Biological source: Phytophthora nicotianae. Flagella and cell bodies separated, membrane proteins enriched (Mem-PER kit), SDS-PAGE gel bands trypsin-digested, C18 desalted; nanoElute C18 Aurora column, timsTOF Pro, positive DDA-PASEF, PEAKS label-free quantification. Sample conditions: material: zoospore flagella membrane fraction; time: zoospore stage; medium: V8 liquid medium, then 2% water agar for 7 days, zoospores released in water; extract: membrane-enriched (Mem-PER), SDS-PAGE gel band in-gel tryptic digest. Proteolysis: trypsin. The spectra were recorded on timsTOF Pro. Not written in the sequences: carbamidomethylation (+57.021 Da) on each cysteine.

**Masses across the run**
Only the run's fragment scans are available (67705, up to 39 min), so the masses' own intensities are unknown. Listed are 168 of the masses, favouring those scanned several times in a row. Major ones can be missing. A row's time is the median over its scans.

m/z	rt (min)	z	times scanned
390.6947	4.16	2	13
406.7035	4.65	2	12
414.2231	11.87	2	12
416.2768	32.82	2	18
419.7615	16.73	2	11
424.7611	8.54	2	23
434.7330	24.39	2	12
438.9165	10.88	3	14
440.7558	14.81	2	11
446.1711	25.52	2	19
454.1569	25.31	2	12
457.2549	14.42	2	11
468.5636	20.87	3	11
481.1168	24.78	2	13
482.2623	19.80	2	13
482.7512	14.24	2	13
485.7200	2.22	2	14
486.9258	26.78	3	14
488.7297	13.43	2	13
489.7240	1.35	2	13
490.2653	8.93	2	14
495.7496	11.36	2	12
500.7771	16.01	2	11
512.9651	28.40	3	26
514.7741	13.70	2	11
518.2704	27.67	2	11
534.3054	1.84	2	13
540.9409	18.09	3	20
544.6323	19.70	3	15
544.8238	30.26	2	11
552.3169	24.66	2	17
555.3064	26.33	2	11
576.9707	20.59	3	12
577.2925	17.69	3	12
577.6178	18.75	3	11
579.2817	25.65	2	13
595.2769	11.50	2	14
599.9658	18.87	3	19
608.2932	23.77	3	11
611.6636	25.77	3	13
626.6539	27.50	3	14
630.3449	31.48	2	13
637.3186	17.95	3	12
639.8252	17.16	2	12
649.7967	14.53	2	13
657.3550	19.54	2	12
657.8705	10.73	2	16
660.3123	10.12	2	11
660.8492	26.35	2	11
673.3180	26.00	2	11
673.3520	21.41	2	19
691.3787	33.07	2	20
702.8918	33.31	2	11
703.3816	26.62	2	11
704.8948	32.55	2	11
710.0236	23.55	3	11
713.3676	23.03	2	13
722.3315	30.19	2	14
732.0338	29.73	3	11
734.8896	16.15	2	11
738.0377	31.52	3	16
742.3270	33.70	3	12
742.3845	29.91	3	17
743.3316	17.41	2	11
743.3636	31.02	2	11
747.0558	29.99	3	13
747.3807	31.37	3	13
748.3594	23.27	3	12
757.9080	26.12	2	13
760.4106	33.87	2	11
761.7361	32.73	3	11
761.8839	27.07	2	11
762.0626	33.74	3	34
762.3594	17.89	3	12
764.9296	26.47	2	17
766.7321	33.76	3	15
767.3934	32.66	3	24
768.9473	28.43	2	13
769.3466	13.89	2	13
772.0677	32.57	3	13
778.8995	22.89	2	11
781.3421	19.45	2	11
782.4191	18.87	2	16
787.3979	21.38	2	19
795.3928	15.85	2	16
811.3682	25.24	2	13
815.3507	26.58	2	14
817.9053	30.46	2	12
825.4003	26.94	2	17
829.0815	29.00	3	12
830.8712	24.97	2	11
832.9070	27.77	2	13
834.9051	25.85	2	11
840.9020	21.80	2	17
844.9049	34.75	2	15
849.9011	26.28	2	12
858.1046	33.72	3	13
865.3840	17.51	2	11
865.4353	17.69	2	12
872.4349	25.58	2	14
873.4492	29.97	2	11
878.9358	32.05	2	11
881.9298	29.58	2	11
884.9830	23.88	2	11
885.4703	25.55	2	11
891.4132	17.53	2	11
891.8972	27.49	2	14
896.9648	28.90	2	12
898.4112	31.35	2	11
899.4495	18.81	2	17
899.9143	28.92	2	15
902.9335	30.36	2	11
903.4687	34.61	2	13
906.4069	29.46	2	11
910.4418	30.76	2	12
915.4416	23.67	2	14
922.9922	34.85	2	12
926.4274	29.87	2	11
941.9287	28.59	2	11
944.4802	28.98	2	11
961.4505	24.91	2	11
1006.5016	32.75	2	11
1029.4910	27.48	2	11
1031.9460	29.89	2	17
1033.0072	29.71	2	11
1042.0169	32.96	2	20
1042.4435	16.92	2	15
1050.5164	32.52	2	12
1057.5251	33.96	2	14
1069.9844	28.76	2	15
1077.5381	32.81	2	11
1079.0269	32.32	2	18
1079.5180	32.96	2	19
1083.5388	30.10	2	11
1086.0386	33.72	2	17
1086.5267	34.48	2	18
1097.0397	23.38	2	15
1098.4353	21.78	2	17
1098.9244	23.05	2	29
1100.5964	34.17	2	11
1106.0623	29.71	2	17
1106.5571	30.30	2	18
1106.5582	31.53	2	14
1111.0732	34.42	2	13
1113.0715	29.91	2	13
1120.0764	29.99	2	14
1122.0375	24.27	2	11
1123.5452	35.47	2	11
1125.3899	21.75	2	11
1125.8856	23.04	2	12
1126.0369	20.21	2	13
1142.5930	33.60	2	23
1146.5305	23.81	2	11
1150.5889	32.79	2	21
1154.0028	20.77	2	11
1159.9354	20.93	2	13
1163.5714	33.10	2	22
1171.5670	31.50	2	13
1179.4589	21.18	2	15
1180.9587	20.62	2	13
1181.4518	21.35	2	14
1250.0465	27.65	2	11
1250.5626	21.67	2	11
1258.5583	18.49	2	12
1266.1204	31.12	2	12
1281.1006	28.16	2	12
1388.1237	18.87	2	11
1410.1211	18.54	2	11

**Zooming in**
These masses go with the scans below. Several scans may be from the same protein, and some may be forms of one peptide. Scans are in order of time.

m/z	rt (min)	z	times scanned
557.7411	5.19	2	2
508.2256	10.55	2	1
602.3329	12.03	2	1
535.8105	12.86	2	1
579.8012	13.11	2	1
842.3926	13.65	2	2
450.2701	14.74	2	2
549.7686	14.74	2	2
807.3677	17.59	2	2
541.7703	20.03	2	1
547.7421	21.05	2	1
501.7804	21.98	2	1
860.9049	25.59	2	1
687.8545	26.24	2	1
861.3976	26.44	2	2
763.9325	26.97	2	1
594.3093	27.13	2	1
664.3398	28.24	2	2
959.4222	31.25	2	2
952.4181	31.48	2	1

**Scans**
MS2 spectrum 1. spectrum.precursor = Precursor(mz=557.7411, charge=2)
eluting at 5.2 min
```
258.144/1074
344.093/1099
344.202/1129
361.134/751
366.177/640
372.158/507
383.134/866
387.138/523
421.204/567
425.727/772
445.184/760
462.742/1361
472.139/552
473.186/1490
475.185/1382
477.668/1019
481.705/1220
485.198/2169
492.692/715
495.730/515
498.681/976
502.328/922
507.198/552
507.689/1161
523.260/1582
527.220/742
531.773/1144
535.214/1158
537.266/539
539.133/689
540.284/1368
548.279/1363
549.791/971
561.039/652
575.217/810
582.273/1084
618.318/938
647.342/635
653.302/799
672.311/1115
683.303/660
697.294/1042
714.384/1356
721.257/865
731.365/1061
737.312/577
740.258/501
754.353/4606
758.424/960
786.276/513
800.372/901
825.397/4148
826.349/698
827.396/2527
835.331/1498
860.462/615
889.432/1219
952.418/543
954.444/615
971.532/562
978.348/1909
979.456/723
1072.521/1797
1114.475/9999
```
Matched peaks:
582.273 y4
653.302 y5 +A
754.353 y6 +T
825.397 y7 +A
954.444 y8 +E
258.144 y2-NH3
1114.475 precursor
Sequence: CEATAFCQK - 0.99

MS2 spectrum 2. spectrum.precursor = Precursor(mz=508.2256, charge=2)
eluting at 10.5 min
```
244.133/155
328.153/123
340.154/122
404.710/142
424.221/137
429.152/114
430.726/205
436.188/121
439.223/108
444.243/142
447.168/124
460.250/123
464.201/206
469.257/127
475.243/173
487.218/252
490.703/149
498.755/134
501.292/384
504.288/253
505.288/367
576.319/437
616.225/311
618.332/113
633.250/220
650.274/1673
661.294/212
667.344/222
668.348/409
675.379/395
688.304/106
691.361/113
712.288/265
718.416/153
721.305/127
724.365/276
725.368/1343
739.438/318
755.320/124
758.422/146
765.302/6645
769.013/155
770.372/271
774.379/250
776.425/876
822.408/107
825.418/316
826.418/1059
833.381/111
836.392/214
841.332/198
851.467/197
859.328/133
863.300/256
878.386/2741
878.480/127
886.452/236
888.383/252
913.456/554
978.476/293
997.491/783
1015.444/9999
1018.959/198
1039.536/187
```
Matched peaks:
650.274 y4
765.302 y5 +D
878.386 y6 +L
712.288 b5
841.332 b6 +E
447.168 y3-NH3
633.250 y4-NH3
1015.444 precursor
Sequence: HLDWCER - 0.99

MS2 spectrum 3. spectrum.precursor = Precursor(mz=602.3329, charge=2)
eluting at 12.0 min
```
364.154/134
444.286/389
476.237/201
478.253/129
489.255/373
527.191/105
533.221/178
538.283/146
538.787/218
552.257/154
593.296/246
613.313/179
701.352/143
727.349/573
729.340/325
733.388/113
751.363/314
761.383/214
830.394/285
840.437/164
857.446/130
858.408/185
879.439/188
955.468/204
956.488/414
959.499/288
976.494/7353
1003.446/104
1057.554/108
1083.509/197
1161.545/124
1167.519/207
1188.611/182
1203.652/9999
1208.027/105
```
Matched peaks:
444.286 y4
879.439 y7 +QCF
976.494 y8 +P
538.283 y9 2+ +V
613.313 b5
857.446 b7 +FP
956.488 b8 +V
1057.554 b9 +T
1203.652 precursor
533.221 internal-PQCF
729.340 internal-PQCFPV
Sequence: KVPQCFPVTK - 0.99

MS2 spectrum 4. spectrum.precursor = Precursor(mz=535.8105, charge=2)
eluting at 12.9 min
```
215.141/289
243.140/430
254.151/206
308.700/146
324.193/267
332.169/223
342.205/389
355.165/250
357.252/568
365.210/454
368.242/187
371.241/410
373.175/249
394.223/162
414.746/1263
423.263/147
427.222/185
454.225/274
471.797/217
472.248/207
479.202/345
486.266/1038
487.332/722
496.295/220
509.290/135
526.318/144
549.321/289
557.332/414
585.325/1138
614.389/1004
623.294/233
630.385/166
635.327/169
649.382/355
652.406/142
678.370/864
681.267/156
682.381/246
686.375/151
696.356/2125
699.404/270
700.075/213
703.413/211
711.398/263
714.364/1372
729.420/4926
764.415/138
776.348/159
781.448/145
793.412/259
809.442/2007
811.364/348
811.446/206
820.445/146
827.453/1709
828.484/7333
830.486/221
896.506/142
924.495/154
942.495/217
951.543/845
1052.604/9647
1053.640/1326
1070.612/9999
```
Matched peaks:
357.252 y3 +LPK
614.389 y5 +KE
729.420 y6 +D
365.210 y6 2+
828.484 y7 +V
414.746 y7 2+
342.205 b3 +ELV
585.325 b5 +DK
714.364 b6 +E
827.453 b7 +L
924.495 b8 +P
711.398 y6-H2O
811.446 y7-NH3
324.193 b3-H2O
696.356 b6-H2O
809.442 b7-H2O
215.141 a2
557.332 a5
686.375 a6
896.506 a8
1070.612 precursor
355.165 internal-DKE-H2O
373.175 internal-DKE
Sequence: ELVDKELPK - 0.99

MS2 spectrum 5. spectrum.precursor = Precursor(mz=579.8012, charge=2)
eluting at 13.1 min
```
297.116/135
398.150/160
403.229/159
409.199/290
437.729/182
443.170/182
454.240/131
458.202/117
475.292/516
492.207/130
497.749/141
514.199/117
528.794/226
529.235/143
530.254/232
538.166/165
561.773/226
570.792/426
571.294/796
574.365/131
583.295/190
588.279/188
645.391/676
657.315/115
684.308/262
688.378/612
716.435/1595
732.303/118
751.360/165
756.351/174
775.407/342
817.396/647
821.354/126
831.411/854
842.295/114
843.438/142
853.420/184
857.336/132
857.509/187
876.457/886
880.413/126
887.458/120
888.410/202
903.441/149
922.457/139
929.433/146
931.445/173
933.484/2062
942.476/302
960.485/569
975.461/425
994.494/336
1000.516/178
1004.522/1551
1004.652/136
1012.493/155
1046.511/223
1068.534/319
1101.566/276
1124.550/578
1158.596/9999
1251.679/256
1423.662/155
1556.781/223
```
Matched peaks:
475.292 y5
574.365 y6 +V
645.391 y7 +A
716.435 y8 +A
876.457 y9 +C
933.484 y10 +G
1004.522 y11 +A
1101.566 y12 +P
443.170 b5
514.199 b6 +A
684.308 b8 +AV
1012.493 b12
994.494 b12-H2O
570.792 precursor-H2O 2+
571.294 precursor-NH3 2+
1158.596 precursor
Sequence: GPAGCAAVAGSLK - 0.99

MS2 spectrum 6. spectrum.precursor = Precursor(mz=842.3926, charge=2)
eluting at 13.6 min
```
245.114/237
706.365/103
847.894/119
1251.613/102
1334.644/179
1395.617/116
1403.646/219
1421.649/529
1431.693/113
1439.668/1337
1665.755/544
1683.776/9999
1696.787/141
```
Matched peaks:
245.114 y2 +PE
1334.644 y12
1431.693 y13 +P
706.365 b6
1251.613 b11
1439.668 b13 +TS
1421.649 b13-H2O
1683.776 precursor
Sequence: DHPIKDTSEDITSPE - 0.90

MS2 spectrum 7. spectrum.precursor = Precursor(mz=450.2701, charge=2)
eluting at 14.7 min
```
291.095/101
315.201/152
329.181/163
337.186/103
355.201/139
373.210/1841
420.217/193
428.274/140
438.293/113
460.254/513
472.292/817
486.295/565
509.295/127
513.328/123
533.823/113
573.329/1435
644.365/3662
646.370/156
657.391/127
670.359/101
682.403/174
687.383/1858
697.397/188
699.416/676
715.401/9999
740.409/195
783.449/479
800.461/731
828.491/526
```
Matched peaks:
373.210 y3 +PEK
486.295 y4 +L
573.329 y5 +S
644.365 y6 +A
715.401 y7 +A
828.491 y8 +L
355.201 y3-H2O
697.397 y7-H2O
Sequence: ALAASLPEK - 0.90

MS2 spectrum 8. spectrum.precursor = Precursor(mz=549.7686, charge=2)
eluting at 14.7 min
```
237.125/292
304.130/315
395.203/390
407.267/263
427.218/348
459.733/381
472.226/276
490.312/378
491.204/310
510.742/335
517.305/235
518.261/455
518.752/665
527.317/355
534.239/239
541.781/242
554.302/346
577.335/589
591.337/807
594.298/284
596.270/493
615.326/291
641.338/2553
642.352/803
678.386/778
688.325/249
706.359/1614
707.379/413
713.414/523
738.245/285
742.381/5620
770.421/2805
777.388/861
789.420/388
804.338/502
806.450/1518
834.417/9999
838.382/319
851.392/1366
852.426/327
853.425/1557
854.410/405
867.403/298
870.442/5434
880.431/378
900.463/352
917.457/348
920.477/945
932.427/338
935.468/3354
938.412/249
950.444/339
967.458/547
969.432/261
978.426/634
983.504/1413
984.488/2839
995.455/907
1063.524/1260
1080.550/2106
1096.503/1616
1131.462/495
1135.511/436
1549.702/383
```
Matched peaks:
591.337 y5
706.359 y6 +D
777.388 y7 +A
834.417 y8 +G
935.468 y9 +T
867.403 b8
770.421 y8-CH4SO
917.457 y9-H2O
459.733 y9-NH3 2+
304.130 b3-H2O
237.125 a2
Sequence: YTGADVM(ox)LGR - 0.99
Probably co-isolated: LNQTSM(ox)FIK, 2+, precursor 549.29. Ions: y3 407.267, y4 554.302, y5 641.338, y6 742.381, b7 838.382, y7 870.442, y8 984.488

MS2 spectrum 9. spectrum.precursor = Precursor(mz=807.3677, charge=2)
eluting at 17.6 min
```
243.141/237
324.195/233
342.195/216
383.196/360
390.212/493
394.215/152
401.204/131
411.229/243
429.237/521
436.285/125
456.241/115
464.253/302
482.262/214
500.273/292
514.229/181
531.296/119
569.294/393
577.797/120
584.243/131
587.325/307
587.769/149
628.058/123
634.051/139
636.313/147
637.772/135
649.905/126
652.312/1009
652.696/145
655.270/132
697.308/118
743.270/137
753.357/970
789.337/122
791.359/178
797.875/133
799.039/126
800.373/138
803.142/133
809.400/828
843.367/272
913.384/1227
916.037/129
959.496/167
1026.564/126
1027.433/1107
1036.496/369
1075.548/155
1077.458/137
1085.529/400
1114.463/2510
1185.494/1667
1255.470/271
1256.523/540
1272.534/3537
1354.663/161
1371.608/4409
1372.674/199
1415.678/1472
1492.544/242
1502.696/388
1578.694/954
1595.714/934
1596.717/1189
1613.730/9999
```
Matched peaks:
390.212 y3 +QSR
652.312 y5 +DF
753.357 y6 +T
913.384 y7 +C
1027.433 y8 +N
1114.463 y9 +S
1185.494 y10 +A
1272.534 y11 +S
1371.608 y12 +V
429.237 b4
500.273 b5 +A
1077.458 b10
324.195 b3-H2O
411.229 b4-H2O
482.262 b5-H2O
569.294 b6-H2O
843.367 b8-H2O
1613.730 precursor
Sequence: ELVSASNCTDFQSR - 0.99

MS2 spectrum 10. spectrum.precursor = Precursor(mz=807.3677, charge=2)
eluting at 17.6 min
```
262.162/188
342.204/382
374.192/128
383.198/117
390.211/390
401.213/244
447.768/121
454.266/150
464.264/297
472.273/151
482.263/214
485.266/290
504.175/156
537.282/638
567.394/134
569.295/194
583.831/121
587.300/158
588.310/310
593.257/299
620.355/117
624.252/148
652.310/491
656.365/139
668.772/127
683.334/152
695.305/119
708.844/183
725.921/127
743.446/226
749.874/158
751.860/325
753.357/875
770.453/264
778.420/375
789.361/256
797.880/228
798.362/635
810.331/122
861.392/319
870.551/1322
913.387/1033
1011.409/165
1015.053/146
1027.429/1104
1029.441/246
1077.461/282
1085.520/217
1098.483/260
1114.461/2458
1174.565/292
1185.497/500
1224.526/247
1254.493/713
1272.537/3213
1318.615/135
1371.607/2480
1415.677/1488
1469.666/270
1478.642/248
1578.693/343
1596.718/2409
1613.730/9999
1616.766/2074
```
The same precursor as scan 9 and at about the same time. The peaks in common include scan 9's y5, y6, y7, y8, y9, y10, y11 and y12.
Matched peaks:
390.211 y3 +QSR
537.282 y4 +F
652.310 y5 +D
753.357 y6 +T
913.387 y7 +C
1027.429 y8 +N
1114.461 y9 +S
1185.497 y10 +A
593.257 y10 2+
1272.537 y11 +S
1371.607 y12 +V
342.204 b3 +ELV
587.300 b6 +SAS
861.392 b8 +NC
1077.461 b10 +TD
1224.526 b11 +F
482.263 b5-H2O
569.295 b6-H2O
683.334 b7-H2O
798.362 precursor-H2O 2+
1613.730 precursor
Sequence: ELVSASNCTDFQSR - 0.99

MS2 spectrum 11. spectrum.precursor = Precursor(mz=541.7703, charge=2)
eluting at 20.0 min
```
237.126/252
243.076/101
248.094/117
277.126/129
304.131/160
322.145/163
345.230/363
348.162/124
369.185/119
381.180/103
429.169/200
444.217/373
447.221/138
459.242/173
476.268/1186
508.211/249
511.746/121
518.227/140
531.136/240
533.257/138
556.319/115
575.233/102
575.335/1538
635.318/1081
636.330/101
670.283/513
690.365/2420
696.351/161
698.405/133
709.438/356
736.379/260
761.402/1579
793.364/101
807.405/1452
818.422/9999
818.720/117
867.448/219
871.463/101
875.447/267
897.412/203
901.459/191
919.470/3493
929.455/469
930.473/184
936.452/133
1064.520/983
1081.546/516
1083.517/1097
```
Compared with scan 8, this peptide measures about 16.00 Da lighter. Shifted by that mass: scan 8's y5 to 575.335, y6 to 690.365, y7 to 761.402, y8 to 818.422, y9 to 919.470.
Matched peaks:
345.230 y3 +LGR
476.268 y4 +M
575.335 y5 +V
690.365 y6 +D
761.402 y7 +A
818.422 y8 +G
919.470 y9 +T
322.145 b3 +YTG
508.211 b5 +AD
459.242 y4-NH3
901.459 y9-H2O
304.131 b3-H2O
237.126 a2
533.257 precursor-NH3 2+
Sequence: YTGADVMLGR - 0.99

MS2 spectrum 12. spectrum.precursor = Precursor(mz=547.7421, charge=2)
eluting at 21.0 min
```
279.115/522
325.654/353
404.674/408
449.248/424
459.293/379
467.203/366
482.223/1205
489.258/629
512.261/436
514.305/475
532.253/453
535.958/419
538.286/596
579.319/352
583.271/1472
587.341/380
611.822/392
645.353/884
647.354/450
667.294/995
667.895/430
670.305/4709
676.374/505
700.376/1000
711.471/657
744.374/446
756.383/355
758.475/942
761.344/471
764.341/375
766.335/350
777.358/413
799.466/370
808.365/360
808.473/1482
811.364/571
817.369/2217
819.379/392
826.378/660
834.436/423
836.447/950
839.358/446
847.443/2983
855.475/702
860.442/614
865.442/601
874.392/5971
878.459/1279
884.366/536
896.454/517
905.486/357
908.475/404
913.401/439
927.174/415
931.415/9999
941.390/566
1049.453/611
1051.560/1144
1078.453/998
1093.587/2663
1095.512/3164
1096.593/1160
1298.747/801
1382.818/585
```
Matched peaks:
482.223 y3 +CFR
583.271 y4 +T
670.305 y5 +S
817.369 y6 +F
874.392 y7 +G
931.415 y8 +G
913.401 y8-H2O
Sequence: YGGFSTCFR - 0.99

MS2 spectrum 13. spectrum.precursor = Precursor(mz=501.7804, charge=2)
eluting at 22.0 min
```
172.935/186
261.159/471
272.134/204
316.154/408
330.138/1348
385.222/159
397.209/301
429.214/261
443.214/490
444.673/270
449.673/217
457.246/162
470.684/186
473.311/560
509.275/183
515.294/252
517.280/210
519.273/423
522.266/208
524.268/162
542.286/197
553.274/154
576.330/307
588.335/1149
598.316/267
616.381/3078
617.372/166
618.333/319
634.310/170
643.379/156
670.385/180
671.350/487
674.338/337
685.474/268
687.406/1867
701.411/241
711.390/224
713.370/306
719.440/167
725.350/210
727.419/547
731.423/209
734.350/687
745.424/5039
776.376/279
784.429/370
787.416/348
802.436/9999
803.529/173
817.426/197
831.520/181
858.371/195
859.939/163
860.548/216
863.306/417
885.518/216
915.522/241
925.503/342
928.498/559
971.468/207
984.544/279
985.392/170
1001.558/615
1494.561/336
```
Matched peaks:
261.159 y2 +NK
473.311 y4 +IV
588.335 y5 +D
687.406 y6 +V
802.436 y7 +D
915.522 y8 +L
316.154 b3 +SLD
670.385 y6-NH3
784.429 y7-H2O
397.209 b4-H2O
443.214 internal-LDVD
Sequence: SLDVDIVNK - 0.99

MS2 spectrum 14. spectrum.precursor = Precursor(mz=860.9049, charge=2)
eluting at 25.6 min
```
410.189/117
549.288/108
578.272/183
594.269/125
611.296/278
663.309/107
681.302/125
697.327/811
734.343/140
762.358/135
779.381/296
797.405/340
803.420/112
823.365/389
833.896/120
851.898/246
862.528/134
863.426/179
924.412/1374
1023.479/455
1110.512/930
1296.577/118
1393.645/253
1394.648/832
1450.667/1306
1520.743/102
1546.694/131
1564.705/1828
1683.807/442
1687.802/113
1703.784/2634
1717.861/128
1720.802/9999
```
Matched peaks:
549.288 y5
823.365 y7 +CN
924.412 y8 +T
1023.479 y9 +V
1110.512 y10 +S
1393.645 y12 +PW
697.327 y12 2+
1450.667 y13 +G
1564.705 y14 +N
611.296 b6
1546.694 y14-H2O
594.269 b6-NH3
681.302 b7-NH3
779.381 b8-H2O
851.898 precursor-H2O 2+
1720.802 precursor
Sequence: GVNGPWSVTCNSSDLK - 0.99

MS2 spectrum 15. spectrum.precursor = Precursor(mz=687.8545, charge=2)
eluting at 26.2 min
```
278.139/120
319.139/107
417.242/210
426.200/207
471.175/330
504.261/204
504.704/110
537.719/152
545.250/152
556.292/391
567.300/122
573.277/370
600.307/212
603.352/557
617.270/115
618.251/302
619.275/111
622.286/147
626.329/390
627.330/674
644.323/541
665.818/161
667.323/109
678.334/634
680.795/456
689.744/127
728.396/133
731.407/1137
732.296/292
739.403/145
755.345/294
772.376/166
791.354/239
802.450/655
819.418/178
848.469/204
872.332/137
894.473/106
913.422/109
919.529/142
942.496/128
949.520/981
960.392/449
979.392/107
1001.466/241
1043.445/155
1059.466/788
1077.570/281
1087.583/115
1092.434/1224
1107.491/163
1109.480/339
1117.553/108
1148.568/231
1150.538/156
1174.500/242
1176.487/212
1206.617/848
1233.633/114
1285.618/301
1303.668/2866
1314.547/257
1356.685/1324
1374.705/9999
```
Matched peaks:
417.242 y3 +LER
603.352 y5 +SV
731.407 y6 +Q
802.450 y7 +A
949.520 y8 +F
1077.570 y9 +Q
1206.617 y10 +E
1303.668 y11 +P
426.200 b4
573.277 b5 +F
772.376 b7 +AQ
755.345 b7-NH3
1374.705 precursor
Sequence: APEQFAQSVLER - 0.99

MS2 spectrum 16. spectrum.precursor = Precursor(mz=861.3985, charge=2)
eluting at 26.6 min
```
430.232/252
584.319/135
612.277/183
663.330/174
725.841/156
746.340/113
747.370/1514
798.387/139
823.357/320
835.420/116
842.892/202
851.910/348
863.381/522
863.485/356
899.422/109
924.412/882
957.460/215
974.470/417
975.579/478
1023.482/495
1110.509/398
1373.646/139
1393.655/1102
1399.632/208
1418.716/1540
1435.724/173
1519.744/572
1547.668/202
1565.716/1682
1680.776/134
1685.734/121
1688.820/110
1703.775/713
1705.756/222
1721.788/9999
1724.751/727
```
Relative to scan 14, the neutral mass is about 0.99 Da heavier. The peaks in common include scan 14's y7, y8, y9, y10 and y12. Moved by the same mass: that scan's b6 to 612.277, y14 to 1565.716.
Matched peaks:
663.330 y6
823.357 y7 +C
924.412 y8 +T
1023.482 y9 +V
1110.509 y10 +S
1393.655 y12 +PW
725.841 y13 2+ +G
1565.716 y14 +N(deam)
612.277 b6
798.387 b8 +SV
899.422 b9 +T
1547.668 y14-H2O
1721.788 precursor
Sequence: GVN(deam)GPWSVTCNSSDLK - 0.98

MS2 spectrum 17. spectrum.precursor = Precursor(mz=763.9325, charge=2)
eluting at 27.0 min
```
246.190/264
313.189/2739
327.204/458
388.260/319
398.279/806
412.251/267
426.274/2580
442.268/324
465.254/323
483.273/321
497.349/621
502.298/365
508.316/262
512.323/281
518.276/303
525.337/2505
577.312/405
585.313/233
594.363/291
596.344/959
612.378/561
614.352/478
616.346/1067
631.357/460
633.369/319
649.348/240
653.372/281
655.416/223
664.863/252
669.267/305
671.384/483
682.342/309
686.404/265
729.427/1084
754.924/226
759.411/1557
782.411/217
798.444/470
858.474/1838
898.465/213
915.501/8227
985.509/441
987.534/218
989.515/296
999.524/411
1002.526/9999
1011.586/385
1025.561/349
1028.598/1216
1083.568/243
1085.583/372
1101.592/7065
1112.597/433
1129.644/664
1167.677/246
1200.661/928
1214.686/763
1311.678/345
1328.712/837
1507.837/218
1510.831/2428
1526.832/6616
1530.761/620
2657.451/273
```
Matched peaks:
388.260 y4
502.298 y5 +N
616.346 y6 +N
729.427 y7 +L
858.474 y8 +E
915.501 y9 +G
1002.526 y10 +S
1101.592 y11 +V
1214.686 y12 +I
1328.712 y13 +N
664.863 y13 2+
313.189 b3 +VVN
426.274 b4 +I
525.337 b5 +V
612.378 b6 +S
798.444 b8 +GE
1025.561 b10 +LN
898.465 y9-NH3
985.509 y10-NH3
1083.568 y11-H2O
1311.678 y13-NH3
508.316 b5-NH3
594.363 b6-H2O
398.279 a4
497.349 a5
754.924 precursor-H2O 2+
327.204 internal-VNI
Sequence: VVNIVSGELNNAAVK - 0.99
Probably co-isolated: AASVATIGVQLNTGAR, 2+, precursor 764.93. Ions: b7 614.352, y6 631.357, y7 759.411, b11 1011.586, y10 1028.598, y11 1129.644

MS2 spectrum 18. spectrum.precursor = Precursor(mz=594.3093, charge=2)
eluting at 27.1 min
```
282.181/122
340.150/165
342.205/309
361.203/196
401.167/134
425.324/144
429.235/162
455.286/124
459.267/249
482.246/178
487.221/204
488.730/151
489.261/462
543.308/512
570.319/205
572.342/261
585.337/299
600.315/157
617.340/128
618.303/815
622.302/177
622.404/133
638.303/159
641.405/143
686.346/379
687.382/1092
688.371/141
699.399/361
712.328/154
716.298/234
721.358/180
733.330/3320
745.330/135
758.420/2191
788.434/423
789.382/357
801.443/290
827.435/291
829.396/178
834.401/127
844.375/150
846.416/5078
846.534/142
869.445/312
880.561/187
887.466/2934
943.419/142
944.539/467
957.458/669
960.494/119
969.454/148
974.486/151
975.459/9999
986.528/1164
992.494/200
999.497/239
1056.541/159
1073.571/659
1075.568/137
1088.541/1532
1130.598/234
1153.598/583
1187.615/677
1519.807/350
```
Matched peaks:
361.203 y2 +WR
489.261 y3 +Q
618.303 y4 +E
733.330 y5 +D
846.416 y6 +L
975.459 y7 +E
1088.541 y8 +I
342.205 b3 +VIE
455.286 b4 +L
570.319 b5 +D
716.298 y5-NH3
829.396 y6-NH3
957.458 y7-H2O
1187.615 precursor
Sequence: VIELDEQWR - 0.99

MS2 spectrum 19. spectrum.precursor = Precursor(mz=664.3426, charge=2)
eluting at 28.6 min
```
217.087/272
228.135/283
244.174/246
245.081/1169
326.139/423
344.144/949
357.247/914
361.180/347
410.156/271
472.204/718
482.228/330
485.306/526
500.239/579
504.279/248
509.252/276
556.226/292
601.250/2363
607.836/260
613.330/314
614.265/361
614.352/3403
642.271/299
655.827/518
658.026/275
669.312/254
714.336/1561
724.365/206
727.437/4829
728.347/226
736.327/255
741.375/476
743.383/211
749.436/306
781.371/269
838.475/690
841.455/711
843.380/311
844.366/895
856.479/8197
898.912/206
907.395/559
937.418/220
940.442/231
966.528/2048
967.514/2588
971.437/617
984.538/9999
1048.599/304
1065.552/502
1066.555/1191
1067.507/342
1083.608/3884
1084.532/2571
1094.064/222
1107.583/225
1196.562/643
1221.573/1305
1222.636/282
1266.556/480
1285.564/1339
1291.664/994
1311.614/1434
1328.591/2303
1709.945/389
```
Matched peaks:
357.247 y3 +LPK
485.306 y4 +Q
614.352 y5 +E
727.437 y6 +L
856.479 y7 +E
984.538 y8 +Q
1083.608 y9 +V
245.081 b2 +DE
344.144 b3 +V
472.204 b4 +Q
601.250 b5 +E
714.336 b6 +L
843.380 b7 +E
971.437 b8 +Q
1084.532 b9 +L
838.475 y7-H2O
966.528 y8-H2O
967.514 y8-NH3
326.139 b3-H2O
1067.507 b9-NH3
655.827 precursor-NH3 2+
228.135 internal-VQ
500.239 internal-QELE
Sequence: DEVQELEQLPK - 0.99

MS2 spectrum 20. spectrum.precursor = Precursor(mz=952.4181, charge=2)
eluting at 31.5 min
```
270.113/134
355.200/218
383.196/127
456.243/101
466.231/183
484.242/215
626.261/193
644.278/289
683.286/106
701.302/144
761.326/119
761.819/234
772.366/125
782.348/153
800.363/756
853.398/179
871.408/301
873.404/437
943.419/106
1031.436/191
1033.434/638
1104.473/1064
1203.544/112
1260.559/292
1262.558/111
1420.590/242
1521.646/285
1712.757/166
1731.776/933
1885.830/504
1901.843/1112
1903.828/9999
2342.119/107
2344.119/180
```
Matched peaks:
873.404 y7
1033.434 y8 +C
1104.473 y9 +A
1203.544 y10 +V
1260.559 y11 +G
1420.590 y12 +C
1521.646 y13 +T
761.326 y13 2+
1731.776 y15 +PI
270.113 b3 +DGP
383.196 b4 +I
484.242 b5 +T
644.278 b6 +C
701.302 b7 +G
800.363 b8 +V
871.408 b9 +A
1031.436 b10 +C
466.231 b5-H2O
626.261 b6-H2O
683.286 b7-H2O
782.348 b8-H2O
853.398 b9-H2O
355.200 a4
772.366 a8
943.419 precursor-H2O 2+
1903.828 precursor
Sequence: DGPITCGVACSDEFTFK - 0.99

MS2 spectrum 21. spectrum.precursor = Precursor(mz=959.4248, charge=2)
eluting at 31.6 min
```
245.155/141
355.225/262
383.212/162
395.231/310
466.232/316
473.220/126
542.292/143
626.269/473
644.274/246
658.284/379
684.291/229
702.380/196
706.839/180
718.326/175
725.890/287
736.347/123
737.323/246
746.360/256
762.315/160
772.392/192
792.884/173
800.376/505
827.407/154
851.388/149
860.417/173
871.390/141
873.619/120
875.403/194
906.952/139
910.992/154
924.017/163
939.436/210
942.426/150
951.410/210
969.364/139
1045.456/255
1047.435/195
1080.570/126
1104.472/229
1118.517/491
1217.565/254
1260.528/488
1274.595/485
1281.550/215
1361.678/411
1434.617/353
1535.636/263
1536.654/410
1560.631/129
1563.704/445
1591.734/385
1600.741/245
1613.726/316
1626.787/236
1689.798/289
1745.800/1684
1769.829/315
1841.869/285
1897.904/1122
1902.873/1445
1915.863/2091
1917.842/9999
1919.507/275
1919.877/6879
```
Matched peaks:
395.231 y3 +TFK
542.292 y4 +F
1104.472 y9
1217.565 y10 +I
1274.595 y11 +G
1434.617 y12 +C
1535.636 y13 +T
1745.800 y15 +PI
644.274 b6
1045.456 b10
466.232 b5-H2O
626.269 b6-H2O
1917.842 precursor
Sequence: DGPITCGIACSDEFTFK - 0.90

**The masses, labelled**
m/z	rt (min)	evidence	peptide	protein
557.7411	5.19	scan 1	CEATAFCQK	Small cysteine rich protein (W2N7I4)
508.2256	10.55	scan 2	HLDWCER	Peptidase C1A papain C-terminal domain-containing protein (W2NGT6)
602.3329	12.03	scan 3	KVPQCFPVTK	Peptidase C1A papain C-terminal domain-containing protein (W2NGT6)
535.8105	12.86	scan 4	ELVDKELPK	serine--tRNA ligase (A0A0W8E147)
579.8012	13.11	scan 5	GPAGCAAVAGSLK	Glycosyl transferase family 1 domain-containing protein (W2K277)
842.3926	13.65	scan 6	DHPIKDTSEDITSPE	Peptidase C1A papain C-terminal domain-containing protein (W2NGT6)
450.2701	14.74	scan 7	ALAASLPEK	serine--tRNA ligase (A0A0W8E147)
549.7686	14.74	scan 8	YTGADVM(ox)LGR	Peptidase C1A papain C-terminal domain-containing protein (W2NGT6)
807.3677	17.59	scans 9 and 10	ELVSASNCTDFQSR	serine--tRNA ligase (A0A0W8E147)
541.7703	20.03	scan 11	YTGADVMLGR	Peptidase C1A papain C-terminal domain-containing protein (W2NGT6)
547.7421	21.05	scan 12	YGGFSTCFR	serine--tRNA ligase (A0A0W8E147)
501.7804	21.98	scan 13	SLDVDIVNK	serine--tRNA ligase (A0A0W8E147)
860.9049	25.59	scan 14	GVNGPWSVTCNSSDLK	Small cysteine rich protein (W2N7I4)
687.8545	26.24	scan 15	APEQFAQSVLER	Glycosyl transferase family 1 domain-containing protein (W2K277)
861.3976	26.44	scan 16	GVN(deam)GPWSVTCNSSDLK	Small cysteine rich protein (W2N7I4)
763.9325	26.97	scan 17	VVNIVSGELNNAAVK	serine--tRNA ligase (A0A0W8E147)
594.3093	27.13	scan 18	VIELDEQWR	serine--tRNA ligase (A0A0W8E147)
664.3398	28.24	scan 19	DEVQELEQLPK	Peptidase C1A papain C-terminal domain-containing protein (W2NGT6)
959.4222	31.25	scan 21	DGPITCGIACSDEFTFK	a variant or close relative of Peptidase C1A papain C-terminal domain-containing protein (W2NGT6)
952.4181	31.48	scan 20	DGPITCGVACSDEFTFK	Peptidase C1A papain C-terminal domain-containing protein (W2NGT6)

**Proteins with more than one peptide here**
- Scans 1, 14 and 16: 2 peptides of Small cysteine rich protein (AM587_10017164, W2N7I4). These scans cover residues 48-56 and 79-94 of its 110 residues.
- Scans 2, 3, 6, 8, 11, 19, 20 and 21: 7 peptides of Peptidase C1A papain C-terminal domain-containing protein (L914_07510, W2NGT6) or of its close relatives.
- Scans 4, 7, 9, 10, 12, 13, 17 and 18: 7 peptides of serine--tRNA ligase (AM587_10014653, A0A0W8E147). These scans cover residues 27-44, 83-91, 100-108, 258-266, 323-337 and 353-366 of its 454 residues.
- Scans 5 and 15: 2 peptides of Glycosyl transferase family 1 domain-containing protein (L914_20128, W2K277). These scans cover residues 130-142 and 216-227 of its 497 residues.